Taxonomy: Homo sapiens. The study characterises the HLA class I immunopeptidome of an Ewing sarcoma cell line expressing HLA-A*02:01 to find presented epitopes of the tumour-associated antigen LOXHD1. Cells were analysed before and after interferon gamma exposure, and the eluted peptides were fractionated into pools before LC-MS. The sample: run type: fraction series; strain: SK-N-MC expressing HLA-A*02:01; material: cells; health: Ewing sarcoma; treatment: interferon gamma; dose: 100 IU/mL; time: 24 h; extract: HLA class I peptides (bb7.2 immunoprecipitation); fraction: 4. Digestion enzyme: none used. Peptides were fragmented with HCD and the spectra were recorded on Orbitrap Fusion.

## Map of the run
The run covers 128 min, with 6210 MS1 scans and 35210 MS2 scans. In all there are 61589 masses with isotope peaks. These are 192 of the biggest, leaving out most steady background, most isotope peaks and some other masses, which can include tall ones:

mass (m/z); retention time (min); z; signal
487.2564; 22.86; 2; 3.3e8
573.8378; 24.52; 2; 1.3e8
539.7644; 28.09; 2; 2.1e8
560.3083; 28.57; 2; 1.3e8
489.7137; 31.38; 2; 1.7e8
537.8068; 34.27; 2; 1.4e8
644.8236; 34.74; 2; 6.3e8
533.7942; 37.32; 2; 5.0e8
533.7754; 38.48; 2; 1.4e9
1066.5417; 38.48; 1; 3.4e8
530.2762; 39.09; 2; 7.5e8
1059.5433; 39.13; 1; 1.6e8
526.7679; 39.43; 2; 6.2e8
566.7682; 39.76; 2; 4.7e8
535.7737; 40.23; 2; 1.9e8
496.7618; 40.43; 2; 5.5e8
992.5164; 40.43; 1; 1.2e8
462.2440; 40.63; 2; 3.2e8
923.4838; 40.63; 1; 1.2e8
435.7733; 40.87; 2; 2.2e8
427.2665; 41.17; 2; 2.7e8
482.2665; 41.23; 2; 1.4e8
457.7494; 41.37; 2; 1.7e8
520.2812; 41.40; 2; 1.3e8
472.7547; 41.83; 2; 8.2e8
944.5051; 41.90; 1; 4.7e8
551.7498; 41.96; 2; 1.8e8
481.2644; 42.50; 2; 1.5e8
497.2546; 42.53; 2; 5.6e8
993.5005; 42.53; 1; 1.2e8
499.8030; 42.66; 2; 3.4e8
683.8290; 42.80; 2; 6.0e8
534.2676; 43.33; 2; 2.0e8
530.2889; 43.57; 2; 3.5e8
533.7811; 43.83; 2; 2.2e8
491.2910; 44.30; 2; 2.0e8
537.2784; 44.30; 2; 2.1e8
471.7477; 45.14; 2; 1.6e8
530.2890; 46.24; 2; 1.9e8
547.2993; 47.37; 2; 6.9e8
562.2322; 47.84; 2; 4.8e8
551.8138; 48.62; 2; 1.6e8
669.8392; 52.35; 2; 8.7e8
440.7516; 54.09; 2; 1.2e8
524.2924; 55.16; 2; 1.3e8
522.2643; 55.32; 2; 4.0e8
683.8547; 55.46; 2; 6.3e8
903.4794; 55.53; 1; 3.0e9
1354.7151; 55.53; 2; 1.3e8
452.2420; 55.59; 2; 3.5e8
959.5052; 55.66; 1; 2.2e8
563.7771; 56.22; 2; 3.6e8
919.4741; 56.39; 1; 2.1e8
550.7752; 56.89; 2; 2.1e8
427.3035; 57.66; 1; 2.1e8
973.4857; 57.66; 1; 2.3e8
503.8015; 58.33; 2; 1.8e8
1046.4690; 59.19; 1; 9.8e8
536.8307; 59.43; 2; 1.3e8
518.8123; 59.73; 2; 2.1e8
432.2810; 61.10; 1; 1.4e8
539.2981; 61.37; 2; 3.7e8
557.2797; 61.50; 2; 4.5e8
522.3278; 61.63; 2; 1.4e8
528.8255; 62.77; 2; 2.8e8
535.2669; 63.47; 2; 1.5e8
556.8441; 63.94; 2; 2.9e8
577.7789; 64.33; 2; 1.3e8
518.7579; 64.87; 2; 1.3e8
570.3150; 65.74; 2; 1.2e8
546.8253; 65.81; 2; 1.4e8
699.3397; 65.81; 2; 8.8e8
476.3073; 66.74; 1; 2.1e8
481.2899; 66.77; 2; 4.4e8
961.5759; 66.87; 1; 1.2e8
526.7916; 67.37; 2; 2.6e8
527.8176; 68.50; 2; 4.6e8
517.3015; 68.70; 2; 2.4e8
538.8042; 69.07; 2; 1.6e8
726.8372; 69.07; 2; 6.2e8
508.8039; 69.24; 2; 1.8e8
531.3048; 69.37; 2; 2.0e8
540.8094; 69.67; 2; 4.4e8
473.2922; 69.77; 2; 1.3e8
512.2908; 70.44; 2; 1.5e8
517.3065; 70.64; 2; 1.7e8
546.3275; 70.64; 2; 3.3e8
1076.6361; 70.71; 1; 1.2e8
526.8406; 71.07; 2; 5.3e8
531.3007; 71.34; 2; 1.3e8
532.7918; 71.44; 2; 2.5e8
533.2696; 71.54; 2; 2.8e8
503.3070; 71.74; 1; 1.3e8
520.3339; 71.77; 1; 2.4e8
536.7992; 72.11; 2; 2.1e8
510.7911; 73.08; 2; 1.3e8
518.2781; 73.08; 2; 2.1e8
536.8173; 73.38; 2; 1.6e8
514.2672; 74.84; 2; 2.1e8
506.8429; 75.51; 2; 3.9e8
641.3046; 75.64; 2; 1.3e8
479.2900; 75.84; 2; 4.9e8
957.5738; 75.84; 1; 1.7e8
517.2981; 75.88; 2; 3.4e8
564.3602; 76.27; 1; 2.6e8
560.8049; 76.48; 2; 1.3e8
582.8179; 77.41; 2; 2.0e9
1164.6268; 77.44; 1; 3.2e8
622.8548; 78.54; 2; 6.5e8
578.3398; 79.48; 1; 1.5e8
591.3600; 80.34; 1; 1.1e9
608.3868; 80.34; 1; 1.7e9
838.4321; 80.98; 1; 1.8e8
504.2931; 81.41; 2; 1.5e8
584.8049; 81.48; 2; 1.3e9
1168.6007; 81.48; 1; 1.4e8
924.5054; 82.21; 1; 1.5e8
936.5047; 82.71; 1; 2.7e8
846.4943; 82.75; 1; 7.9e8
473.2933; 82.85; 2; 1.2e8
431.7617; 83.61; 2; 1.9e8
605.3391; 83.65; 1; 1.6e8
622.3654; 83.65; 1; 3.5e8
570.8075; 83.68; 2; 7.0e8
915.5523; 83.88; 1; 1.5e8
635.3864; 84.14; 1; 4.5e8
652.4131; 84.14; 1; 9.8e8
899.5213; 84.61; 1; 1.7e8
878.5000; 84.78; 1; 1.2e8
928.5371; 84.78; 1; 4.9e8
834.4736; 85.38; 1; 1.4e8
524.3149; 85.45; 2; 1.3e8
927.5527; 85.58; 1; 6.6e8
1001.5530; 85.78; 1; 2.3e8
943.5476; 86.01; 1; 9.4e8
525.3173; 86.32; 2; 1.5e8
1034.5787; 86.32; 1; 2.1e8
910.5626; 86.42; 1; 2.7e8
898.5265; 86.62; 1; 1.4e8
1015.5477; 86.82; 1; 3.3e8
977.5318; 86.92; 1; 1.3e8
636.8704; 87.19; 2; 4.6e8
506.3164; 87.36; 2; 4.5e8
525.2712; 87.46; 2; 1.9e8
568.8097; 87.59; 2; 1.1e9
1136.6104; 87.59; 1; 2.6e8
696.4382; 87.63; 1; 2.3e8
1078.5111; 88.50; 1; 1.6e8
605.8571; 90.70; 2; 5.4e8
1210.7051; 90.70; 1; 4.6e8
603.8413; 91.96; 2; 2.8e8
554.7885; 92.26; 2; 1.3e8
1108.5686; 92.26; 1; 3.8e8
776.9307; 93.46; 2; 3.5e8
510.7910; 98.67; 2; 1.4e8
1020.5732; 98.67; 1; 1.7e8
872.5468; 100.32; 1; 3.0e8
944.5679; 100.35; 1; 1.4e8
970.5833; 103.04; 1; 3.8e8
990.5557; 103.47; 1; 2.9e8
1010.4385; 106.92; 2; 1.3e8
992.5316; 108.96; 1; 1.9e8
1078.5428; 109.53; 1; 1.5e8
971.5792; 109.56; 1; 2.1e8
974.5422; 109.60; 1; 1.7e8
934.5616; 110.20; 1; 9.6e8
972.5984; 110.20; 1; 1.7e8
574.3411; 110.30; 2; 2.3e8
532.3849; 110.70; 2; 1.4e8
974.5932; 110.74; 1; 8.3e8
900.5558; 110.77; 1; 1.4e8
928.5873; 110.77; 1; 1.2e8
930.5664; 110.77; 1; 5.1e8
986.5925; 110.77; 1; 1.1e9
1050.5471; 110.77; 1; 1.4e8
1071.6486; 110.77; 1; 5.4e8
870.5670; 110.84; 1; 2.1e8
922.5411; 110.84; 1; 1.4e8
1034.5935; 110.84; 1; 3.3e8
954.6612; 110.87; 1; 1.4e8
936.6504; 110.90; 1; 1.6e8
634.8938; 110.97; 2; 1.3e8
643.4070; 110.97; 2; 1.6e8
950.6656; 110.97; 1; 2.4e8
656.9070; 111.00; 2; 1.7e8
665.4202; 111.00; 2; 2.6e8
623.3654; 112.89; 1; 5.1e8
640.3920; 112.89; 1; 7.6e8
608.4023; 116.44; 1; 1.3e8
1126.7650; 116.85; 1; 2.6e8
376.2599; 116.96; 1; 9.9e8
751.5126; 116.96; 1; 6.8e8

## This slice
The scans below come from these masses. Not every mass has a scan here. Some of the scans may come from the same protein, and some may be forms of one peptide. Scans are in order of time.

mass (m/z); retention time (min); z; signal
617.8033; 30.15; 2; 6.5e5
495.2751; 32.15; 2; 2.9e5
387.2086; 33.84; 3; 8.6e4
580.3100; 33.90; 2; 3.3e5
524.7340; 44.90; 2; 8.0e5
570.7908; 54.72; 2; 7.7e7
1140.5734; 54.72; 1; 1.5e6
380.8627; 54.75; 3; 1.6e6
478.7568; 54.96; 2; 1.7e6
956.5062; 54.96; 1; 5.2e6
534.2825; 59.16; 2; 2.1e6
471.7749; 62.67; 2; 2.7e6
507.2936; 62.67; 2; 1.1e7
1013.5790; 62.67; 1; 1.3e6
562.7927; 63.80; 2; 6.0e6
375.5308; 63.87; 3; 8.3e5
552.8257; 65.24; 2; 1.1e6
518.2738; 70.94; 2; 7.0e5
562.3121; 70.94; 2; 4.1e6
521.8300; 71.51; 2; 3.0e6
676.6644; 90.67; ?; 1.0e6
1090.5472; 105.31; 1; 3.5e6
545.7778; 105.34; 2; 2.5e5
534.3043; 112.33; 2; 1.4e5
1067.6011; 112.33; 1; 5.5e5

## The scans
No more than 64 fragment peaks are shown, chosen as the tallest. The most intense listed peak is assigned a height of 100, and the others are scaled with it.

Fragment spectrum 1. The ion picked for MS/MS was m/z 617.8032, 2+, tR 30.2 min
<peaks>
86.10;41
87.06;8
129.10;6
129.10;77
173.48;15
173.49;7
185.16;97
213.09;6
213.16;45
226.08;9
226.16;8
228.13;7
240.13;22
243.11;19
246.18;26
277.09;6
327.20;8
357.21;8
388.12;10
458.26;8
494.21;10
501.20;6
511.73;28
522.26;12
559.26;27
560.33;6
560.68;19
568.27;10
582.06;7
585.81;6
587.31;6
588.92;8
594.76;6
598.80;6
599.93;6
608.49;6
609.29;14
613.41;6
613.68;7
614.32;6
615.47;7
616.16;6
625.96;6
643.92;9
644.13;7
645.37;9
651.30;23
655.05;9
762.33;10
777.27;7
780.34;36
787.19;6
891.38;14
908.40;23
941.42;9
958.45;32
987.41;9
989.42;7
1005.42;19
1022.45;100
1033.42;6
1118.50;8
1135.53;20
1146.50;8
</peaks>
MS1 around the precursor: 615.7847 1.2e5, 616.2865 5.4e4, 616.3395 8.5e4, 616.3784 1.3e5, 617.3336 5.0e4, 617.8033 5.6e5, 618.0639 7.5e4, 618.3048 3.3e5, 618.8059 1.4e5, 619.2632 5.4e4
Top hit: VLNQEEM(ox)EKV
Conf.: firm
Protein: Caspase recruitment domain-containing protein 16 (CARD16, Q5EG05)
Peak labels:
<peaks>
86.10;41 imm. L/I
87.06;8 imm. N
129.10;6 unassigned
129.10;77 unassigned
173.48;15 unassigned
173.49;7 unassigned
185.16;97 a2
213.09;6 unassigned
213.16;45 b2
226.08;9 unassigned
226.16;8 unassigned
228.13;7 int(LN)
240.13;22 unassigned
243.11;19 int(NQ)
246.18;26 y2
277.09;6 int(EM(ox))
327.20;8 b3
357.21;8 y3-H2O
388.12;10 unassigned
458.26;8 y4-CH4SO
494.21;10 unassigned
501.20;6 int(NQEE)
511.73;28 y8 2+
522.26;12 y4
559.26;27 b9 2+
560.33;6 unassigned
560.68;19 unassigned
568.27;10 y9 2+
582.06;7 unassigned
585.81;6 unassigned
587.31;6 unassigned
588.92;8 unassigned
594.76;6 unassigned
598.80;6 unassigned
599.93;6 unassigned
608.49;6 unassigned
609.29;14 parent-NH3 2+
613.41;6 unassigned
613.68;7 unassigned
614.32;6 unassigned
615.47;7 unassigned
616.16;6 unassigned
625.96;6 unassigned
643.92;9 unassigned
644.13;7 unassigned
645.37;9 unassigned
651.30;23 y5
655.05;9 unassigned
762.33;10 y6-H2O
777.27;7 unassigned
780.34;36 y6
787.19;6 unassigned
891.38;14 y7-NH3
908.40;23 y7
941.42;9 unassigned
958.45;32 y8-CH4SO
987.41;9 unassigned
989.42;7 b8
1005.42;19 y8-NH3
1022.45;100 y8
1033.42;6 unassigned
1118.50;8 y9-NH3
1135.53;20 y9
1146.50;8 unassigned
</peaks>

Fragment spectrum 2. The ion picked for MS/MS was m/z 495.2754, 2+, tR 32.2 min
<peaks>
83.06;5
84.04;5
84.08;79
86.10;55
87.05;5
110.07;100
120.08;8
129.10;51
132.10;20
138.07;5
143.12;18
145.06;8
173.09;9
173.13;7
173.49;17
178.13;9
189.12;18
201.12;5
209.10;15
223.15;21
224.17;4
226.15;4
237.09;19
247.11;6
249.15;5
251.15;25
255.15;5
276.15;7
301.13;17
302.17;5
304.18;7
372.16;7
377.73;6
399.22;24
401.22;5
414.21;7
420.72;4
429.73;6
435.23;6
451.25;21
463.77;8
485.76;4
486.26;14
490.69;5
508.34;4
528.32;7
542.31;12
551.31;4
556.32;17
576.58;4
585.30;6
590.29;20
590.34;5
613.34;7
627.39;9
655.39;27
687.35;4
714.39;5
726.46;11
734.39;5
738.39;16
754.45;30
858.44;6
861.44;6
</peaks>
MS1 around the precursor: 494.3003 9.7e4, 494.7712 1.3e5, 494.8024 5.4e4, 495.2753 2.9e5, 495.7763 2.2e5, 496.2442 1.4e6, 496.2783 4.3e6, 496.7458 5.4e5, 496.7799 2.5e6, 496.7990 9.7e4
Top hit: KLYHATSGL
Conf.: firm
Protein: Transmembrane reductase CYB561D2 (CYB561D2, O14569)
Peak labels:
<peaks>
83.06;5 unassigned
84.04;5 unassigned
84.08;79 imm. K-NH3
86.10;55 imm. L/I
87.05;5 unassigned
110.07;100 imm. H
120.08;8 unassigned
129.10;51 unassigned
132.10;20 y1
138.07;5 unassigned
143.12;18 unassigned
145.06;8 unassigned
173.09;9 unassigned
173.13;7 unassigned
173.49;17 unassigned
178.13;9 unassigned
189.12;18 y2
201.12;5 unassigned
209.10;15 unassigned
223.15;21 unassigned
224.17;4 b2-H2O
226.15;4 unassigned
237.09;19 unassigned
247.11;6 unassigned
249.15;5 unassigned
251.15;25 unassigned
255.15;5 unassigned
276.15;7 y3
301.13;17 unassigned
302.17;5 unassigned
304.18;7 unassigned
372.16;7 int(YHA)
377.73;6 unassigned
399.22;24 unassigned
401.22;5 b7 2+
414.21;7 int(LYH)
420.72;4 b8-H2O 2+
429.73;6 b8 2+
435.23;6 unassigned
451.25;21 unassigned
463.77;8 unassigned
485.76;4 unassigned
486.26;14 unassigned
490.69;5 unassigned
508.34;4 unassigned
528.32;7 unassigned
542.31;12 b4
551.31;4 unassigned
556.32;17 unassigned
576.58;4 unassigned
585.30;6 y6
590.29;20 unassigned
590.34;5 unassigned
613.34;7 b5
627.39;9 unassigned
655.39;27 unassigned
687.35;4 unassigned
714.39;5 b6
726.46;11 unassigned
734.39;5 unassigned
738.39;16 unassigned
754.45;30 unassigned
858.44;6 b8
861.44;6 y8
</peaks>

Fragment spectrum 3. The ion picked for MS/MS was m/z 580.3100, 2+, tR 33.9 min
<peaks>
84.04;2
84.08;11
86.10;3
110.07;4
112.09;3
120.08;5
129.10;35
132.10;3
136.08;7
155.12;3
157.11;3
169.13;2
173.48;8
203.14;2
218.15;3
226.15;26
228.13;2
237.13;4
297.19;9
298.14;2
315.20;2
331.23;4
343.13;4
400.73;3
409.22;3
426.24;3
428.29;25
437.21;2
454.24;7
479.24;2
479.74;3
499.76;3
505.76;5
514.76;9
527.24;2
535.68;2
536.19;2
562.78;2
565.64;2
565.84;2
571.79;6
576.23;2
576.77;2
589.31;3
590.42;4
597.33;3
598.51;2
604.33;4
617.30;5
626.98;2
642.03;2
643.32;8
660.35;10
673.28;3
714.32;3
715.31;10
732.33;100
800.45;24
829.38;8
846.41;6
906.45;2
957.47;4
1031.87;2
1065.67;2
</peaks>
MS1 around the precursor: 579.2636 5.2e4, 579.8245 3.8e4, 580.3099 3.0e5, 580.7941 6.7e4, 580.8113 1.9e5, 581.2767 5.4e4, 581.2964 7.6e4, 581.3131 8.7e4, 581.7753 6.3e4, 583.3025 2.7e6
Top hit: RPAEYDPKAL
Conf.: firm
Protein: General transcription factor II-I repeat domain-containing protein 1 (GTF2IRD1, Q9UHL9)
Peak labels:
<peaks>
84.04;2 imm. E-H2O
84.08;11 imm. K-NH3
86.10;3 imm. L/I
110.07;4 unassigned
112.09;3 imm. R-NH3
120.08;5 unassigned
129.10;35 unassigned
132.10;3 y1
136.08;7 imm. Y
155.12;3 unassigned
157.11;3 unassigned
169.13;2 unassigned
173.48;8 unassigned
203.14;2 y2
218.15;3 unassigned
226.15;26 int(PK)
228.13;2 unassigned
237.13;4 b2-NH3
297.19;9 int(PKA)
298.14;2 int(PAE)
315.20;2 unassigned
331.23;4 y3
343.13;4 unassigned
400.73;3 unassigned
409.22;3 unassigned
426.24;3 a4
428.29;25 y4
437.21;2 b4-NH3
454.24;7 b4
479.24;2 b8 2+
479.74;3 b8 2+ iso1
499.76;3 unassigned
505.76;5 b9-H2O 2+
514.76;9 b9 2+
527.24;2 unassigned
535.68;2 unassigned
536.19;2 unassigned
562.78;2 unassigned
565.64;2 unassigned
565.84;2 unassigned
571.79;6 unassigned
576.23;2 int(PAEYD)
576.77;2 unassigned
589.31;3 a5
590.42;4 unassigned
597.33;3 unassigned
598.51;2 unassigned
604.33;4 unassigned
617.30;5 b5
626.98;2 unassigned
642.03;2 unassigned
643.32;8 unassigned
660.35;10 unassigned
673.28;3 int(PAEYDP)
714.32;3 b6-H2O
715.31;10 b6-NH3
732.33;100 b6
800.45;24 unassigned
829.38;8 b7
846.41;6 unassigned
906.45;2 y8
957.47;4 b8
1031.87;2 unassigned
1065.67;2 unassigned
</peaks>

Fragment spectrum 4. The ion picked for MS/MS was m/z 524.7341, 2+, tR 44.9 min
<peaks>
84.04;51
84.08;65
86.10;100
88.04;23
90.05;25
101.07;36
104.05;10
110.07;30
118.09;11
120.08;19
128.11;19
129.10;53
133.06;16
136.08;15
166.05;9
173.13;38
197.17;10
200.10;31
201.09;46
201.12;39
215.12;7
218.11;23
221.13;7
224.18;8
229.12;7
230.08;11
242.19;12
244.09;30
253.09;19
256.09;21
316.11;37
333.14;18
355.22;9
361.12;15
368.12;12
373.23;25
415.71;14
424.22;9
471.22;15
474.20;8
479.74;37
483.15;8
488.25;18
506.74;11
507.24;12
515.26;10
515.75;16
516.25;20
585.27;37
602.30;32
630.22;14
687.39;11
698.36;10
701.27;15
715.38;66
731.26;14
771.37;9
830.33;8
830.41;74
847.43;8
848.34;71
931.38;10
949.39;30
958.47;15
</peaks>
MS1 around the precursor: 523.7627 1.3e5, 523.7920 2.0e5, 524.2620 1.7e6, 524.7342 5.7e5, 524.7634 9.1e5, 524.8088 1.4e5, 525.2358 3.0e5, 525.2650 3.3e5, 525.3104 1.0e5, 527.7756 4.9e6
Top hit: VTFDDHDTV
Conf.: firm
Protein: Heterogeneous nuclear ribonucleoprotein A3 (HNRNPA3, P51991)
Peak labels:
<peaks>
84.04;51 unassigned
84.08;65 unassigned
86.10;100 unassigned
88.04;23 imm. D
90.05;25 unassigned
101.07;36 unassigned
104.05;10 unassigned
110.07;30 imm. H
118.09;11 y1
120.08;19 imm. F
128.11;19 unassigned
129.10;53 unassigned
133.06;16 unassigned
136.08;15 unassigned
166.05;9 unassigned
173.13;38 a2
197.17;10 unassigned
200.10;31 unassigned
201.09;46 unassigned
201.12;39 b2
215.12;7 unassigned
218.11;23 unassigned
221.13;7 unassigned
224.18;8 unassigned
229.12;7 unassigned
230.08;11 unassigned
242.19;12 unassigned
244.09;30 unassigned
253.09;19 unassigned
256.09;21 unassigned
316.11;37 unassigned
333.14;18 unassigned
355.22;9 unassigned
361.12;15 unassigned
368.12;12 unassigned
373.23;25 unassigned
415.71;14 unassigned
424.22;9 unassigned
471.22;15 y4
474.20;8 unassigned
479.74;37 unassigned
483.15;8 unassigned
488.25;18 unassigned
506.74;11 unassigned
507.24;12 unassigned
515.26;10 unassigned
515.75;16 unassigned
516.25;20 unassigned
585.27;37 unassigned
602.30;32 unassigned
630.22;14 unassigned
687.39;11 unassigned
698.36;10 unassigned
701.27;15 y6
715.38;66 unassigned
731.26;14 unassigned
771.37;9 unassigned
830.33;8 b7
830.41;74 unassigned
847.43;8 unassigned
848.34;71 y7
931.38;10 b8
949.39;30 y8
958.47;15 unassigned
</peaks>
Further peaks fit a co-eluting peptide: KLMDNIDQA (2+, m/z 524.26): 90.05 is y1, 218.11 is y2, 242.19 is b2, 333.14 is y3, 373.23 is b3, 488.25 is b4, 602.30 is b5, 715.38 is b6, 830.41 is b7, 958.47 is b8

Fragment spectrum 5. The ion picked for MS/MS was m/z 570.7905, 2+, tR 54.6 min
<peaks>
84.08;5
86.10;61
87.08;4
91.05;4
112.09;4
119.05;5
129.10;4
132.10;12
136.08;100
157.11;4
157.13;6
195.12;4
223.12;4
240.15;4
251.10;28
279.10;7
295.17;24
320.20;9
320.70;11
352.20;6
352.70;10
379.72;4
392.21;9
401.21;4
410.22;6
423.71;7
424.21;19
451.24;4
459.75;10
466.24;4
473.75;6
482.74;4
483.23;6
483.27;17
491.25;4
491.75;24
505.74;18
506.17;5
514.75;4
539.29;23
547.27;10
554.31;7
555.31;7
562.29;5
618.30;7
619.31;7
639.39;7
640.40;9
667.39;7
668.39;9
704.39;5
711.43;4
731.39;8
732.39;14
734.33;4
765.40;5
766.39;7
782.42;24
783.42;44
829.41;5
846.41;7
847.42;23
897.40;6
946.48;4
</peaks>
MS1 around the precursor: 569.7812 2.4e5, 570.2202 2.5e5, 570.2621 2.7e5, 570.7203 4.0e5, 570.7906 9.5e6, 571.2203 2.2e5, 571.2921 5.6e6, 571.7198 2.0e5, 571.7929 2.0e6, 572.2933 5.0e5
Top hit: RM(ox)KDALDYL
Conf.: firm
Protein: Antiviral innate immune response receptor RIG-I (RIGI, O95786)
Peak labels:
<peaks>
84.08;5 imm. K-NH3
86.10;61 imm. L/I
87.08;4 unassigned
91.05;4 unassigned
112.09;4 imm. R-NH3
119.05;5 unassigned
129.10;4 unassigned
132.10;12 y1
136.08;100 imm. Y
157.11;4 unassigned
157.13;6 unassigned
195.12;4 unassigned
223.12;4 unassigned
240.15;4 b2-CH4SO
251.10;28 unassigned
279.10;7 unassigned
295.17;24 y2
320.20;9 unassigned
320.70;11 unassigned
352.20;6 unassigned
352.70;10 unassigned
379.72;4 unassigned
392.21;9 unassigned
401.21;4 unassigned
410.22;6 y7-H2O 2+
423.71;7 b7 2+
424.21;19 unassigned
451.24;4 unassigned
459.75;10 unassigned
466.24;4 unassigned
473.75;6 unassigned
482.74;4 unassigned
483.23;6 unassigned
483.27;17 b4-CH4SO
491.25;4 unassigned
491.75;24 unassigned
505.74;18 unassigned
506.17;5 unassigned
514.75;4 unassigned
539.29;23 unassigned
547.27;10 b4
554.31;7 b5-CH4SO
555.31;7 unassigned
562.29;5 unassigned
618.30;7 b5
619.31;7 unassigned
639.39;7 unassigned
640.40;9 unassigned
667.39;7 b6-CH4SO
668.39;9 unassigned
704.39;5 unassigned
711.43;4 unassigned
731.39;8 b6
732.39;14 unassigned
734.33;4 unassigned
765.40;5 unassigned
766.39;7 unassigned
782.42;24 b7-CH4SO
783.42;44 unassigned
829.41;5 unassigned
846.41;7 b7
847.42;23 unassigned
897.40;6 unassigned
946.48;4 unassigned
</peaks>

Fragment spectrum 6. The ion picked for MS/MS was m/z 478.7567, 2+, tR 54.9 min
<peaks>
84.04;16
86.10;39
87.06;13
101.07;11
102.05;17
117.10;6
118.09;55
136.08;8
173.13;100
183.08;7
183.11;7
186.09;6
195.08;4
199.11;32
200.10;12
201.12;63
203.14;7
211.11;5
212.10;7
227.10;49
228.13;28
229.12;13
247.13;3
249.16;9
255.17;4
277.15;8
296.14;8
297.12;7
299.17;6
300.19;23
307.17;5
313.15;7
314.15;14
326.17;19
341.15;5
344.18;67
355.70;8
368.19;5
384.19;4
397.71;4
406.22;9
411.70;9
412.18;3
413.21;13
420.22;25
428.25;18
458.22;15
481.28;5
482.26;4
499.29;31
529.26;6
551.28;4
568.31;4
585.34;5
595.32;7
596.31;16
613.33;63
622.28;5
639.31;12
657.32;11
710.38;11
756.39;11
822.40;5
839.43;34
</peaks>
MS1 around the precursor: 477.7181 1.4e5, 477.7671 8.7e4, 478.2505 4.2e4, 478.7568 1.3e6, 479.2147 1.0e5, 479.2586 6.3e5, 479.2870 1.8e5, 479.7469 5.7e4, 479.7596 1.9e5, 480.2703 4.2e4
Top hit: SLVQANPEV
Conf.: firm
Protein: Acetyl-CoA carboxylase 1 (ACACA, Q13085)
Peak labels:
<peaks>
84.04;16 imm. E-H2O
86.10;39 imm. L/I
87.06;13 imm. N
101.07;11 imm. Q
102.05;17 imm. E
117.10;6 unassigned
118.09;55 y1
136.08;8 unassigned
173.13;100 a2
183.08;7 unassigned
183.11;7 b2-H2O
186.09;6 int(AN)
195.08;4 unassigned
199.11;32 int(PE-CO)
200.10;12 int(QA)
201.12;63 b2
203.14;7 unassigned
211.11;5 unassigned
212.10;7 int(NP)
227.10;49 int(PE)
228.13;28 int(VQ)
229.12;13 y2-H2O
247.13;3 y2
249.16;9 unassigned
255.17;4 unassigned
277.15;8 unassigned
296.14;8 unassigned
297.12;7 unassigned
299.17;6 int(VQA)
300.19;23 b3
307.17;5 unassigned
313.15;7 unassigned
314.15;14 int(QAN)
326.17;19 y3-H2O
341.15;5 int(NPE)
344.18;67 y3
355.70;8 unassigned
368.19;5 unassigned
384.19;4 unassigned
397.71;4 unassigned
406.22;9 unassigned
411.70;9 unassigned
412.18;3 int(ANPE)
413.21;13 int(VQAN)
420.22;25 unassigned
428.25;18 b4
458.22;15 y4
481.28;5 b5-H2O
482.26;4 b5-NH3
499.29;31 b5
529.26;6 y5
551.28;4 unassigned
568.31;4 unassigned
585.34;5 a6
595.32;7 b6-H2O
596.31;16 b6-NH3
613.33;63 b6
622.28;5 unassigned
639.31;12 y6-H2O
657.32;11 y6
710.38;11 b7
756.39;11 y7
822.40;5 b8-NH3
839.43;34 b8
</peaks>

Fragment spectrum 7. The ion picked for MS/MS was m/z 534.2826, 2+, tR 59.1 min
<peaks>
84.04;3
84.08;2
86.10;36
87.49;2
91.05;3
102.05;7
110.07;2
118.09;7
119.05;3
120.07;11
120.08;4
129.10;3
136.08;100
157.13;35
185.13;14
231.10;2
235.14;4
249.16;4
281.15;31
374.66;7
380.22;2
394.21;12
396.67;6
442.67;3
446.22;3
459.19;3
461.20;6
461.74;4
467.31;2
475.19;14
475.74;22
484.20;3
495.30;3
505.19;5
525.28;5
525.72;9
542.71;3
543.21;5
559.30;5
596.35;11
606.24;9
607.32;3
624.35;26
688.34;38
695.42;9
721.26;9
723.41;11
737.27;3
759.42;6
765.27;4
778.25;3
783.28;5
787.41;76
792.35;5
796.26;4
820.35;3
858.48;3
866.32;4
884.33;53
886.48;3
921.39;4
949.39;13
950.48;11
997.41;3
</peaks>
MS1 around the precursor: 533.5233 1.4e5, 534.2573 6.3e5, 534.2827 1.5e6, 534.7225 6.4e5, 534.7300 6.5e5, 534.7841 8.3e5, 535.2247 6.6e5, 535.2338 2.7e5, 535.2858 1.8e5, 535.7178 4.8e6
Top hit: RM(ox)AALEVYV
Conf.: firm
Protein: Acetyl-CoA carboxylase 1 (ACACA, Q13085)
Peak labels:
<peaks>
84.04;3 imm. E-H2O
84.08;2 unassigned
86.10;36 imm. L/I
87.49;2 unassigned
91.05;3 unassigned
102.05;7 imm. E
110.07;2 unassigned
118.09;7 y1
119.05;3 unassigned
120.07;11 unassigned
120.08;4 unassigned
129.10;3 unassigned
136.08;100 imm. Y
157.13;35 int(AL-CO)
185.13;14 int(AL)
231.10;2 unassigned
235.14;4 unassigned
249.16;4 unassigned
281.15;31 y2
374.66;7 unassigned
380.22;2 y3
394.21;12 b7 2+
396.67;6 unassigned
442.67;3 unassigned
446.22;3 b4
459.19;3 unassigned
461.20;6 unassigned
461.74;4 unassigned
467.31;2 unassigned
475.19;14 unassigned
475.74;22 b8 2+
484.20;3 unassigned
495.30;3 b5-CH4SO
505.19;5 unassigned
525.28;5 parent-H2O 2+
525.72;9 unassigned
542.71;3 unassigned
543.21;5 unassigned
559.30;5 b5
596.35;11 unassigned
606.24;9 unassigned
607.32;3 unassigned
624.35;26 b6-CH4SO
688.34;38 b6
695.42;9 unassigned
721.26;9 unassigned
723.41;11 b7-CH4SO
737.27;3 unassigned
759.42;6 a7
765.27;4 unassigned
778.25;3 unassigned
783.28;5 unassigned
787.41;76 b7
792.35;5 unassigned
796.26;4 unassigned
820.35;3 unassigned
858.48;3 unassigned
866.32;4 unassigned
884.33;53 unassigned
886.48;3 b8-CH4SO
921.39;4 unassigned
949.39;13 unassigned
950.48;11 b8
997.41;3 unassigned
</peaks>

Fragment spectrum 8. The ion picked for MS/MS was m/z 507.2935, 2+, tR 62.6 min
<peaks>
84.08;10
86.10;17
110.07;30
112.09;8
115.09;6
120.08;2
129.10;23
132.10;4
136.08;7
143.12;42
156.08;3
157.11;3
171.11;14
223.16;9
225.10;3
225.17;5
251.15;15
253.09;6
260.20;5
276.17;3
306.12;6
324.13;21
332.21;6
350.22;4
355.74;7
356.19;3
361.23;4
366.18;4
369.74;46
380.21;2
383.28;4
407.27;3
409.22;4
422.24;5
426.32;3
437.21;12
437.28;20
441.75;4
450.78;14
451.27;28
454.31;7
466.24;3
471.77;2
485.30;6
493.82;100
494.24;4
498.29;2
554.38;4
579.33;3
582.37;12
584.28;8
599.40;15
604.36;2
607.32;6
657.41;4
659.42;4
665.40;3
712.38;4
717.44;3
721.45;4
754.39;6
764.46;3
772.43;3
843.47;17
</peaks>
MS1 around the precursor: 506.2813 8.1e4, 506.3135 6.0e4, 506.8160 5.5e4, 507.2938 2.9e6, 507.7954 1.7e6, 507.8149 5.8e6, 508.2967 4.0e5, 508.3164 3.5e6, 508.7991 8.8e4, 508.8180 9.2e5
Top hit: AVADHLFKL
Conf.: firm
Protein: Alanyl-tRNA editing protein Aarsd1 (AARSD1, Q9BTE6)
Peak labels:
<peaks>
84.08;10 imm. K-NH3
86.10;17 imm. L/I
110.07;30 imm. H
112.09;8 unassigned
115.09;6 unassigned
120.08;2 imm. F
129.10;23 unassigned
132.10;4 y1
136.08;7 unassigned
143.12;42 a2
156.08;3 unassigned
157.11;3 unassigned
171.11;14 b2
223.16;9 unassigned
225.10;3 unassigned
225.17;5 unassigned
251.15;15 unassigned
253.09;6 unassigned
260.20;5 y2
276.17;3 unassigned
306.12;6 unassigned
324.13;21 int(ADH)
332.21;6 unassigned
350.22;4 unassigned
355.74;7 unassigned
356.19;3 unassigned
361.23;4 unassigned
366.18;4 int(DHL)
369.74;46 unassigned
380.21;2 unassigned
383.28;4 unassigned
407.27;3 y3
409.22;4 unassigned
422.24;5 y7 2+
426.32;3 unassigned
437.21;12 int(ADHL)
437.28;20 unassigned
441.75;4 b8 2+
450.78;14 unassigned
451.27;28 unassigned
454.31;7 unassigned
466.24;3 a5
471.77;2 y8 2+
485.30;6 unassigned
493.82;100 unassigned
494.24;4 b5
498.29;2 parent-H2O 2+
554.38;4 unassigned
579.33;3 a6
582.37;12 unassigned
584.28;8 unassigned
599.40;15 unassigned
604.36;2 unassigned
607.32;6 b6
657.41;4 y5
659.42;4 unassigned
665.40;3 unassigned
712.38;4 unassigned
717.44;3 unassigned
721.45;4 unassigned
754.39;6 b7
764.46;3 unassigned
772.43;3 y6
843.47;17 y7
</peaks>

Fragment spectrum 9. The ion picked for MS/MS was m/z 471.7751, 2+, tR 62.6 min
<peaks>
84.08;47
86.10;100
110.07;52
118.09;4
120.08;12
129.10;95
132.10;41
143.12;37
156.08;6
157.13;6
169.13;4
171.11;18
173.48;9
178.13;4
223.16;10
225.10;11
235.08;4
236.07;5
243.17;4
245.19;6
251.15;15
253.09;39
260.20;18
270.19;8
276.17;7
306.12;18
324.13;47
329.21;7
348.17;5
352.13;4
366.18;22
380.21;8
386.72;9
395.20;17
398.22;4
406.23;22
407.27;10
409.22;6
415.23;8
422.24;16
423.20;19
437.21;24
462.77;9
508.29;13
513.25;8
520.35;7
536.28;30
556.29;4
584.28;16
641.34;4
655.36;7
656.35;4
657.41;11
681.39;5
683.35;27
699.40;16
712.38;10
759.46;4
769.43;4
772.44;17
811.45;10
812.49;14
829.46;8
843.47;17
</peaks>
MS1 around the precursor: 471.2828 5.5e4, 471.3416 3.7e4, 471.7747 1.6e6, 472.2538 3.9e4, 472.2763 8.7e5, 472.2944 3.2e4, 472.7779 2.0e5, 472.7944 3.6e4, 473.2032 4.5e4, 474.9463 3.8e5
Compared with scan 8, the neutral mass is about 71.04 Da lighter. Recurring here: scan 8's y1, y2, y3, y5, y6, y7 and y7 2+. Shifted by that mass, divided by the ion's charge: that scan's b5 to 423.20 (b4 here), b6 to 536.28 (b5 here), b7 to 683.35 (b6 here), b8 2+ to 406.23 (b7 2+ here).
Top hit: VADHLFKL
Conf.: firm
Protein: Alanyl-tRNA editing protein Aarsd1 (AARSD1, Q9BTE6)
Peak labels:
<peaks>
84.08;47 imm. K-NH3
86.10;100 imm. L/I
110.07;52 imm. H
118.09;4 unassigned
120.08;12 imm. F
129.10;95 unassigned
132.10;41 y1
143.12;37 a2
156.08;6 unassigned
157.13;6 unassigned
169.13;4 unassigned
171.11;18 b2
173.48;9 unassigned
178.13;4 unassigned
223.16;10 int(HL-CO)
225.10;11 int(DH-CO)
235.08;4 unassigned
236.07;5 unassigned
243.17;4 y2-NH3
245.19;6 unassigned
251.15;15 int(HL)
253.09;39 int(DH)
260.20;18 y2
270.19;8 unassigned
276.17;7 int(FK)
306.12;18 unassigned
324.13;47 int(ADH)
329.21;7 y5 2+
348.17;5 unassigned
352.13;4 unassigned
366.18;22 int(DHL)
380.21;8 unassigned
386.72;9 y6 2+
395.20;17 a4
398.22;4 int(HLF)
406.23;22 b7 2+
407.27;10 y3
409.22;6 unassigned
415.23;8 unassigned
422.24;16 y7 2+
423.20;19 b4
437.21;24 int(ADHL)
462.77;9 parent-H2O 2+
508.29;13 a5
513.25;8 int(DHLF)
520.35;7 y4
536.28;30 b5
556.29;4 unassigned
584.28;16 unassigned
641.34;4 unassigned
655.36;7 a6
656.35;4 unassigned
657.41;11 y5
681.39;5 unassigned
683.35;27 b6
699.40;16 unassigned
712.38;10 unassigned
759.46;4 unassigned
769.43;4 unassigned
772.44;17 y6
811.45;10 b7
812.49;14 unassigned
829.46;8 unassigned
843.47;17 y7
</peaks>

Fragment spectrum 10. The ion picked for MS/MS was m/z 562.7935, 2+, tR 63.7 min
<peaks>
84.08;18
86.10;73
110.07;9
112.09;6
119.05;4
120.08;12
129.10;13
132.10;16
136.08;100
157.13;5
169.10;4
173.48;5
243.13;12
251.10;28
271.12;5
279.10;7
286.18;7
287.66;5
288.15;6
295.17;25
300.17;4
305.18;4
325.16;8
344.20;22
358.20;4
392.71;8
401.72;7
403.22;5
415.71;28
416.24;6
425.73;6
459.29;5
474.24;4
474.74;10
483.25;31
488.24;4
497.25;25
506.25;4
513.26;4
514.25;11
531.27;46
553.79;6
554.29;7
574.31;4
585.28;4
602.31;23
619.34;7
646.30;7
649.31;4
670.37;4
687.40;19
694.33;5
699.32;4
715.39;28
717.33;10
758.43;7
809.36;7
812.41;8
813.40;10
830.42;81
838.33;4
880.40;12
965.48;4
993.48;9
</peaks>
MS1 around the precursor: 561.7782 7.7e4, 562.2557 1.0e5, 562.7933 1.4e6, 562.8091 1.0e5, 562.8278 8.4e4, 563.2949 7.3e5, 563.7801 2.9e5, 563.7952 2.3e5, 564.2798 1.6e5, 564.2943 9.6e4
Against scan 5, this peptide measures about 15.99 Da lighter. Shared peaks include scan 5's y1 and y2. Moved by the same mass, divided by the ion's charge: that scan's b4 to 531.27, b5 to 602.31, b6 to 715.39, b7 to 830.42, b7 2+ to 415.71.
Top hit: RMKDALDYL
Conf.: firm
Protein: Antiviral innate immune response receptor RIG-I (RIGI, O95786)
Peak labels:
<peaks>
84.08;18 imm. K-NH3
86.10;73 imm. L/I
110.07;9 unassigned
112.09;6 imm. R-NH3
119.05;4 unassigned
120.08;12 unassigned
129.10;13 unassigned
132.10;16 y1
136.08;100 imm. Y
157.13;5 unassigned
169.10;4 unassigned
173.48;5 unassigned
243.13;12 unassigned
251.10;28 int(DY-CO)
271.12;5 b2-NH3
279.10;7 int(DY)
286.18;7 unassigned
287.66;5 unassigned
288.15;6 b2
295.17;25 y2
300.17;4 unassigned
305.18;4 unassigned
325.16;8 unassigned
344.20;22 unassigned
358.20;4 b6 2+
392.71;8 unassigned
401.72;7 unassigned
403.22;5 unassigned
415.71;28 b7 2+
416.24;6 b3
425.73;6 unassigned
459.29;5 unassigned
474.24;4 unassigned
474.74;10 unassigned
483.25;31 unassigned
488.24;4 b8-H2O 2+
497.25;25 b8 2+
506.25;4 unassigned
513.26;4 b4-H2O
514.25;11 b4-NH3
531.27;46 b4
553.79;6 parent-H2O 2+
554.29;7 parent-H2O 2+ iso1
574.31;4 a5
585.28;4 b5-NH3
602.31;23 b5
619.34;7 unassigned
646.30;7 unassigned
649.31;4 unassigned
670.37;4 unassigned
687.40;19 a6
694.33;5 unassigned
699.32;4 unassigned
715.39;28 b6
717.33;10 unassigned
758.43;7 unassigned
809.36;7 unassigned
812.41;8 b7-H2O
813.40;10 b7-NH3
830.42;81 b7
838.33;4 unassigned
880.40;12 unassigned
965.48;4 a8
993.48;9 b8
</peaks>

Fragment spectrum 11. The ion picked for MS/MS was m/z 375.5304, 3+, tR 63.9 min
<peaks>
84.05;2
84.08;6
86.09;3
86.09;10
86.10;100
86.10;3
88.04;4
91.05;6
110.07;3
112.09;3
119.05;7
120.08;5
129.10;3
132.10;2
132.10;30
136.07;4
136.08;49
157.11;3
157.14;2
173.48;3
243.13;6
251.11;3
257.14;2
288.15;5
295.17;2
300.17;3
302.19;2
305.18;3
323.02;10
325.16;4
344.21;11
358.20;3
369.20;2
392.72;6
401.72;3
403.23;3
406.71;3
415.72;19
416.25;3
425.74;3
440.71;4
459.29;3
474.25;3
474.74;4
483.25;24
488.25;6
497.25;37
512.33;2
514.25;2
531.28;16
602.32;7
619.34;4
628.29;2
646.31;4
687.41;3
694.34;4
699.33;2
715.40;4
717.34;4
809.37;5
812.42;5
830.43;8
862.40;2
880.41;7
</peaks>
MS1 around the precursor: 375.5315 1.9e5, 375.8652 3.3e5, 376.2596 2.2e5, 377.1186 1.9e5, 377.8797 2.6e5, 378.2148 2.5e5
Same neutral mass as scan 10, at another charge and at about the same time. The peaks in common include that scan's b5, b6, b6 2+, b7, b7 2+, b8 2+, y1 and y2.
Top hit: RMKDALDYL
Conf.: firm
Protein: Antiviral innate immune response receptor RIG-I (RIGI, O95786)
Peak labels:
<peaks>
84.05;2 unassigned
84.08;6 imm. K-NH3
86.09;3 unassigned
86.09;10 unassigned
86.10;100 imm. L/I
86.10;3 unassigned
88.04;4 imm. D
91.05;6 unassigned
110.07;3 unassigned
112.09;3 imm. R-NH3
119.05;7 unassigned
120.08;5 unassigned
129.10;3 unassigned
132.10;2 unassigned
132.10;30 y1
136.07;4 unassigned
136.08;49 imm. Y
157.11;3 unassigned
157.14;2 unassigned
173.48;3 unassigned
243.13;6 unassigned
251.11;3 unassigned
257.14;2 b4-H2O 2+
288.15;5 b2
295.17;2 y2
300.17;3 unassigned
302.19;2 unassigned
305.18;3 unassigned
323.02;10 unassigned
325.16;4 unassigned
344.21;11 unassigned
358.20;3 b6 2+
369.20;2 unassigned
392.72;6 unassigned
401.72;3 unassigned
403.23;3 unassigned
406.71;3 b7-H2O 2+
415.72;19 b7 2+
416.25;3 b3
425.74;3 unassigned
440.71;4 unassigned
459.29;3 unassigned
474.25;3 unassigned
474.74;4 unassigned
483.25;24 unassigned
488.25;6 b8-H2O 2+
497.25;37 b8 2+
512.33;2 unassigned
514.25;2 b4-NH3
531.28;16 b4
602.32;7 b5
619.34;4 unassigned
628.29;2 unassigned
646.31;4 unassigned
687.41;3 a6
694.34;4 unassigned
699.33;2 unassigned
715.40;4 b6
717.34;4 unassigned
809.37;5 unassigned
812.42;5 b7-H2O
830.43;8 b7
862.40;2 unassigned
880.41;7 unassigned
</peaks>

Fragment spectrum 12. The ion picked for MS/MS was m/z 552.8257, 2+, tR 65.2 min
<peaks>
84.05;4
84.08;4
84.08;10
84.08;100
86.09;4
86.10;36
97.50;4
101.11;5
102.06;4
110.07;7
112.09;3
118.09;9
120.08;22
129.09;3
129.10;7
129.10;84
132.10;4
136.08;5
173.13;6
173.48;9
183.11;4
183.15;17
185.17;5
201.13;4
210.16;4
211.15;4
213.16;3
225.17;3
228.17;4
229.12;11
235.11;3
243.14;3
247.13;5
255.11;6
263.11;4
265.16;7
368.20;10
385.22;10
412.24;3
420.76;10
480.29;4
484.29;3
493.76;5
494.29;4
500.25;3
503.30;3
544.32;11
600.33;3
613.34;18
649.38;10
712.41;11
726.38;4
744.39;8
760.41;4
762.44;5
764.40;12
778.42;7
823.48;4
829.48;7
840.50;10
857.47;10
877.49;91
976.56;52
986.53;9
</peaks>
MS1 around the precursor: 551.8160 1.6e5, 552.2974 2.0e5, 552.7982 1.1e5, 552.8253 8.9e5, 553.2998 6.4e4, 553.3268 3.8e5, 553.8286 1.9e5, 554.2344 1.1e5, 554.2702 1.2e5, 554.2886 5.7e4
Top hit: KVLDRLDFV
Conf.: firm
Protein: Regulator of microtubule dynamics protein 3 (RMDN3, Q96TC7)
Peak labels:
<peaks>
84.05;4 unassigned
84.08;4 unassigned
84.08;10 unassigned
84.08;100 imm. K-NH3
86.09;4 unassigned
86.10;36 imm. L/I
97.50;4 unassigned
101.11;5 a1
102.06;4 unassigned
110.07;7 unassigned
112.09;3 imm. R-NH3
118.09;9 y1
120.08;22 imm. F
129.09;3 unassigned
129.10;7 unassigned
129.10;84 unassigned
132.10;4 unassigned
136.08;5 unassigned
173.13;6 unassigned
173.48;9 unassigned
183.11;4 unassigned
183.15;17 unassigned
185.17;5 unassigned
201.13;4 unassigned
210.16;4 b2-H2O
211.15;4 b2-NH3
213.16;3 unassigned
225.17;3 unassigned
228.17;4 b2
229.12;11 unassigned
235.11;3 unassigned
243.14;3 unassigned
247.13;5 unassigned
255.11;6 unassigned
263.11;4 unassigned
265.16;7 y2
368.20;10 unassigned
385.22;10 int(LDR)
412.24;3 b7-NH3 2+
420.76;10 b7 2+
480.29;4 unassigned
484.29;3 int(VLDR)
493.76;5 unassigned
494.29;4 b8 2+
500.25;3 int(DRLD)
503.30;3 unassigned
544.32;11 parent-NH3 2+
600.33;3 unassigned
613.34;18 unassigned
649.38;10 y5
712.41;11 unassigned
726.38;4 unassigned
744.39;8 unassigned
760.41;4 unassigned
762.44;5 unassigned
764.40;12 y6
778.42;7 unassigned
823.48;4 b7-NH3
829.48;7 unassigned
840.50;10 b7
857.47;10 unassigned
877.49;91 y7
976.56;52 y8
986.53;9 unassigned
</peaks>

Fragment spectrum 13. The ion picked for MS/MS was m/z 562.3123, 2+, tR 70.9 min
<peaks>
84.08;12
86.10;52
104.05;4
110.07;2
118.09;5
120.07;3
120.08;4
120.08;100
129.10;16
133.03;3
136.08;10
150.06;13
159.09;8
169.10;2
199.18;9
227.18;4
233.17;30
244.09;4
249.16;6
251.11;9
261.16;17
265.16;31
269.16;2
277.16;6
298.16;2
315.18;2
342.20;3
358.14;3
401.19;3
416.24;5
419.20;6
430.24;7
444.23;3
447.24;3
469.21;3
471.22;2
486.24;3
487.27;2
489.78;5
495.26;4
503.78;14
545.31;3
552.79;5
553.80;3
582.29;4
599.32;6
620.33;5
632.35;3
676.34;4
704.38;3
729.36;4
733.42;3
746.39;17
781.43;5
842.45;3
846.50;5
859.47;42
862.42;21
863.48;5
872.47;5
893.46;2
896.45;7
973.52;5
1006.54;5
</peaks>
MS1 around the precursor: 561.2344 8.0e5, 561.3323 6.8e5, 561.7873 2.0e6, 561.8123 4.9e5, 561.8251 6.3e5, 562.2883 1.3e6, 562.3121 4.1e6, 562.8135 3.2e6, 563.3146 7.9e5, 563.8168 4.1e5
Top hit: FLKDQNIFV
Conf.: firm
Protein: Biliverdin reductase A (BLVRA, P53004)
Peak labels:
<peaks>
84.08;12 imm. K-NH3
86.10;52 imm. L/I
104.05;4 unassigned
110.07;2 unassigned
118.09;5 y1
120.07;3 unassigned
120.08;4 unassigned
120.08;100 imm. F
129.10;16 unassigned
133.03;3 unassigned
136.08;10 unassigned
150.06;13 unassigned
159.09;8 unassigned
169.10;2 unassigned
199.18;9 unassigned
227.18;4 unassigned
233.17;30 a2
244.09;4 int(DQ)
249.16;6 unassigned
251.11;9 unassigned
261.16;17 b2
265.16;31 y2
269.16;2 unassigned
277.16;6 unassigned
298.16;2 unassigned
315.18;2 unassigned
342.20;3 unassigned
358.14;3 int(DQN)
401.19;3 unassigned
416.24;5 unassigned
419.20;6 unassigned
430.24;7 b7 2+
444.23;3 unassigned
447.24;3 unassigned
469.21;3 unassigned
471.22;2 int(DQNI)
486.24;3 int(KDQN)
487.27;2 unassigned
489.78;5 unassigned
495.26;4 b8-NH3 2+
503.78;14 b8 2+
545.31;3 unassigned
552.79;5 unassigned
553.80;3 parent-NH3 2+
582.29;4 unassigned
599.32;6 unassigned
620.33;5 unassigned
632.35;3 b5
676.34;4 unassigned
704.38;3 unassigned
729.36;4 b6-NH3
733.42;3 unassigned
746.39;17 b6
781.43;5 unassigned
842.45;3 b7-NH3
846.50;5 unassigned
859.47;42 b7
862.42;21 unassigned
863.48;5 y7
872.47;5 unassigned
893.46;2 unassigned
896.45;7 unassigned
973.52;5 unassigned
1006.54;5 b8
</peaks>
Further peaks fit a co-eluting peptide: FLWKEPATM (2+, m/z 561.79): 150.06 is y1, 251.11 is y2, 419.20 is y4, 447.24 is b3, 676.34 is y6, 704.38 is b5, 862.42 is y7, 872.47 is b7, 973.52 is b8

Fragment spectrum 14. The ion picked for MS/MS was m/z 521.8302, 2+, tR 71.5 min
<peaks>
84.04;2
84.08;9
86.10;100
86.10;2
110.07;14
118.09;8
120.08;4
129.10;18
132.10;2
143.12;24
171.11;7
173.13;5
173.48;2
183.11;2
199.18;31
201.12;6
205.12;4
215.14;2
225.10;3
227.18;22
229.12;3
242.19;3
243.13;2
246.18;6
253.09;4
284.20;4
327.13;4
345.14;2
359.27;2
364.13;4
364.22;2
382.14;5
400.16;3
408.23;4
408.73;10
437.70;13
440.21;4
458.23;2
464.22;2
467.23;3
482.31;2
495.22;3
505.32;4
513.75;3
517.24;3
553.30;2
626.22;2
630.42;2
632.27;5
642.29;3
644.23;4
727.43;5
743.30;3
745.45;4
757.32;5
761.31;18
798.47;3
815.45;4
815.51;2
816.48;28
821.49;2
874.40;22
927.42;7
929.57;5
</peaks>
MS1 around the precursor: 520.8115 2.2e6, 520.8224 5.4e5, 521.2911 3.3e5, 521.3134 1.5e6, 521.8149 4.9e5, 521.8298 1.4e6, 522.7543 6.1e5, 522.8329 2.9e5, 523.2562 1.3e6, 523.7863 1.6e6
Top hit: ILADGTILKV
Conf.: firm
Protein: Exonuclease 3'-5' domain-containing protein 2 (EXD2, Q9NVH0)
Peak labels:
<peaks>
84.04;2 unassigned
84.08;9 imm. K-NH3
86.10;100 imm. L/I
86.10;2 unassigned
110.07;14 unassigned
118.09;8 y1
120.08;4 unassigned
129.10;18 unassigned
132.10;2 unassigned
143.12;24 unassigned
171.11;7 unassigned
173.13;5 unassigned
173.48;2 unassigned
183.11;2 unassigned
199.18;31 a2
201.12;6 unassigned
205.12;4 unassigned
215.14;2 int(TI)
225.10;3 unassigned
227.18;22 b2
229.12;3 unassigned
242.19;3 int(LK)
243.13;2 unassigned
246.18;6 y2
253.09;4 unassigned
284.20;4 unassigned
327.13;4 unassigned
345.14;2 int(ADGT)
359.27;2 y3
364.13;4 unassigned
364.22;2 y7-H2O 2+
382.14;5 unassigned
400.16;3 unassigned
408.23;4 unassigned
408.73;10 unassigned
437.70;13 unassigned
440.21;4 unassigned
458.23;2 unassigned
464.22;2 unassigned
467.23;3 unassigned
482.31;2 unassigned
495.22;3 unassigned
505.32;4 unassigned
513.75;3 unassigned
517.24;3 unassigned
553.30;2 b6-H2O
626.22;2 unassigned
630.42;2 y6
632.27;5 unassigned
642.29;3 unassigned
644.23;4 unassigned
727.43;5 y7-H2O
743.30;3 unassigned
745.45;4 y7
757.32;5 unassigned
761.31;18 unassigned
798.47;3 y8-H2O
815.45;4 unassigned
815.51;2 unassigned
816.48;28 y8
821.49;2 unassigned
874.40;22 unassigned
927.42;7 unassigned
929.57;5 y9
</peaks>
Further peaks fit a co-eluting peptide: GLIEDHFDV (2+, m/z 522.75): 171.11 is b2, 284.20 is b3, 517.24 is y4, 632.27 is y5, 761.31 is y6, 874.40 is y7, 927.42 is b8

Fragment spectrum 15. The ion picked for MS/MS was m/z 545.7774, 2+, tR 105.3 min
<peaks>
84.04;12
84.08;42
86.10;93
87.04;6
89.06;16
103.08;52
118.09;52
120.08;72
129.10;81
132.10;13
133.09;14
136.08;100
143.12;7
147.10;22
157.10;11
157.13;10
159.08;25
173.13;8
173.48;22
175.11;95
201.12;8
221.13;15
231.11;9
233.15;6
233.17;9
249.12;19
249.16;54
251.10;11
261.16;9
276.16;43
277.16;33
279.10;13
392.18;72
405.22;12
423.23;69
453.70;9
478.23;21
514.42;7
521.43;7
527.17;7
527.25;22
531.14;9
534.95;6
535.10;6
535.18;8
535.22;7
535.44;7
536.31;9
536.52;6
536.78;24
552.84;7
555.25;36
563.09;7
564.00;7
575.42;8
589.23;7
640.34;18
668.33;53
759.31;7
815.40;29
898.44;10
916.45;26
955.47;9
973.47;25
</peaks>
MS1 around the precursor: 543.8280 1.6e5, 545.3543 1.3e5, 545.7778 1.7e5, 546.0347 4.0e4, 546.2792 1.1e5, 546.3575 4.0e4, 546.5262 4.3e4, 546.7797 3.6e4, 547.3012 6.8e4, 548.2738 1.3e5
Top hit: YLDYIFTGV
Conf.: firm
Protein: Voltage-dependent N-type calcium channel subunit alpha-1B (CACNA1B, Q00975)
Peak labels:
<peaks>
84.04;12 unassigned
84.08;42 unassigned
86.10;93 imm. L/I
87.04;6 unassigned
89.06;16 unassigned
103.08;52 unassigned
118.09;52 y1
120.08;72 imm. F
129.10;81 unassigned
132.10;13 unassigned
133.09;14 unassigned
136.08;100 imm. Y
143.12;7 unassigned
147.10;22 unassigned
157.10;11 y2-H2O
157.13;10 unassigned
159.08;25 int(TG)
173.13;8 unassigned
173.48;22 unassigned
175.11;95 y2
201.12;8 unassigned
221.13;15 int(FT-CO)
231.11;9 int(FT-H2O)
233.15;6 unassigned
233.17;9 int(IF-CO)
249.12;19 int(FT)
249.16;54 a2
251.10;11 int(DY-CO)
261.16;9 int(IF)
276.16;43 y3
277.16;33 b2
279.10;13 int(DY)
392.18;72 b3
405.22;12 y4-H2O
423.23;69 y4
453.70;9 unassigned
478.23;21 unassigned
514.42;7 unassigned
521.43;7 unassigned
527.17;7 unassigned
527.25;22 a4
531.14;9 unassigned
534.95;6 unassigned
535.10;6 unassigned
535.18;8 unassigned
535.22;7 unassigned
535.44;7 unassigned
536.31;9 y5
536.52;6 unassigned
536.78;24 parent-H2O 2+
552.84;7 unassigned
555.25;36 b4
563.09;7 unassigned
564.00;7 unassigned
575.42;8 unassigned
589.23;7 unassigned
640.34;18 a5
668.33;53 b5
759.31;7 unassigned
815.40;29 b6
898.44;10 b7-H2O
916.45;26 b7
955.47;9 b8-H2O
973.47;25 b8
</peaks>

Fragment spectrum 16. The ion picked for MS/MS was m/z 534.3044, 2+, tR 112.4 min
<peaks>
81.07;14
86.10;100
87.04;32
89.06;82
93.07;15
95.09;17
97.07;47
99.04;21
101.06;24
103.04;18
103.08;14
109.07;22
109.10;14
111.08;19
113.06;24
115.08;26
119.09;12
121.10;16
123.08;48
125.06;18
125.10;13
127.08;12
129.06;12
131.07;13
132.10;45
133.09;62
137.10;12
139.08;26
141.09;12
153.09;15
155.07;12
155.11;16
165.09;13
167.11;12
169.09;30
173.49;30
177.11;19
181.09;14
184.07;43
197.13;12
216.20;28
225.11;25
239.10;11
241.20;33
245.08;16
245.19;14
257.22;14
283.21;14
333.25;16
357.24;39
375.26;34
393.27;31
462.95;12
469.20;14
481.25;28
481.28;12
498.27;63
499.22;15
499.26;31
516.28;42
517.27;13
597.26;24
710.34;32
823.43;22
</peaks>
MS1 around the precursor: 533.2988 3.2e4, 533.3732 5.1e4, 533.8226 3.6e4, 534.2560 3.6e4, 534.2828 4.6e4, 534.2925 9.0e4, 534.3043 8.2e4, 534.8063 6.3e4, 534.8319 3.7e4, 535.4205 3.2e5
Top hit: (pyro)-QLDEQILLL
Conf.: firm
Protein: PALM2-AKAP2 fusion protein (PALM2AKAP2, Q9Y2D5)
Peak labels:
<peaks>
81.07;14 unassigned
86.10;100 imm. L/I
87.04;32 unassigned
89.06;82 unassigned
93.07;15 unassigned
95.09;17 unassigned
97.07;47 unassigned
99.04;21 unassigned
101.06;24 unassigned
103.04;18 unassigned
103.08;14 unassigned
109.07;22 unassigned
109.10;14 unassigned
111.08;19 unassigned
113.06;24 unassigned
115.08;26 unassigned
119.09;12 unassigned
121.10;16 unassigned
123.08;48 unassigned
125.06;18 unassigned
125.10;13 unassigned
127.08;12 unassigned
129.06;12 unassigned
131.07;13 unassigned
132.10;45 y1
133.09;62 unassigned
137.10;12 unassigned
139.08;26 unassigned
141.09;12 unassigned
153.09;15 unassigned
155.07;12 unassigned
155.11;16 unassigned
165.09;13 unassigned
167.11;12 unassigned
169.09;30 unassigned
173.49;30 unassigned
177.11;19 unassigned
181.09;14 unassigned
184.07;43 unassigned
197.13;12 a2
216.20;28 unassigned
225.11;25 unassigned
239.10;11 unassigned
241.20;33 unassigned
245.08;16 unassigned
245.19;14 y2
257.22;14 unassigned
283.21;14 unassigned
333.25;16 unassigned
357.24;39 unassigned
375.26;34 unassigned
393.27;31 unassigned
462.95;12 unassigned
469.20;14 b4
481.25;28 unassigned
481.28;12 unassigned
498.27;63 unassigned
499.22;15 unassigned
499.26;31 unassigned
516.28;42 unassigned
517.27;13 unassigned
597.26;24 b5
710.34;32 b6
823.43;22 b7
</peaks>

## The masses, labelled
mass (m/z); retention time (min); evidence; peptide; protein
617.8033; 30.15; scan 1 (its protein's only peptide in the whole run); VLNQEEM(ox)EKV; CARD16 (rests on one peptide)
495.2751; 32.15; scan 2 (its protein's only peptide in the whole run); KLYHATSGL; CYB561D2 (rests on one peptide)
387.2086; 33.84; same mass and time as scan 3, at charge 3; RPAEYDPKAL; GTF2IRD1
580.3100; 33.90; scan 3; RPAEYDPKAL; GTF2IRD1
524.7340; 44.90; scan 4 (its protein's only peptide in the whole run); VTFDDHDTV; HNRNPA3 (rests on one peptide)
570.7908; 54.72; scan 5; RM(ox)KDALDYL; RIGI
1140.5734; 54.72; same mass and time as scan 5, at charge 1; RM(ox)KDALDYL; RIGI
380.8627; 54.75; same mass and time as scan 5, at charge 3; RM(ox)KDALDYL; RIGI
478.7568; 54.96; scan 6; SLVQANPEV; ACACA
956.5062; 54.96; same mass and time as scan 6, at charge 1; SLVQANPEV; ACACA
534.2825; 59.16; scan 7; RM(ox)AALEVYV; ACACA
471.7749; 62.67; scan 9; VADHLFKL; AARSD1
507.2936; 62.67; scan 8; AVADHLFKL; AARSD1
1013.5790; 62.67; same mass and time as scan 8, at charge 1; AVADHLFKL; AARSD1
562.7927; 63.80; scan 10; RMKDALDYL; RIGI
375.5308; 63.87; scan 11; RMKDALDYL; RIGI
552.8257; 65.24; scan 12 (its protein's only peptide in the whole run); KVLDRLDFV; RMDN3 (rests on one peptide)
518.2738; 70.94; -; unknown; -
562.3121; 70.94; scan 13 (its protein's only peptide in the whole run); FLKDQNIFV; BLVRA (rests on one peptide)
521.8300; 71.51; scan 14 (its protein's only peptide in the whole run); ILADGTILKV; EXD2 (rests on one peptide)
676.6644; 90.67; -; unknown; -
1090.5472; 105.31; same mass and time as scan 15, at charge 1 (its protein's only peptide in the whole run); YLDYIFTGV; CACNA1B (rests on one peptide)
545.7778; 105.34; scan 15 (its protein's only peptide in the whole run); YLDYIFTGV; CACNA1B (rests on one peptide)
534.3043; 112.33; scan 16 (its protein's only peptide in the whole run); (pyro)-QLDEQILLL; PALM2AKAP2 (rests on one peptide)
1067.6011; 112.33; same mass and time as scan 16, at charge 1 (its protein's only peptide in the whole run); (pyro)-QLDEQILLL; PALM2AKAP2 (rests on one peptide)

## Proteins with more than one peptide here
- Scans 6 and 7: 2 peptides of Acetyl-CoA carboxylase 1 (ACACA, Q13085). These scans cover residues 1146-1154 and 2306-2314 of its 2346 residues.
- Scans 8 and 9: 2 peptides of Alanyl-tRNA editing protein Aarsd1 (AARSD1, Q9BTE6). These scans cover residues 117-125 of its 412 residues.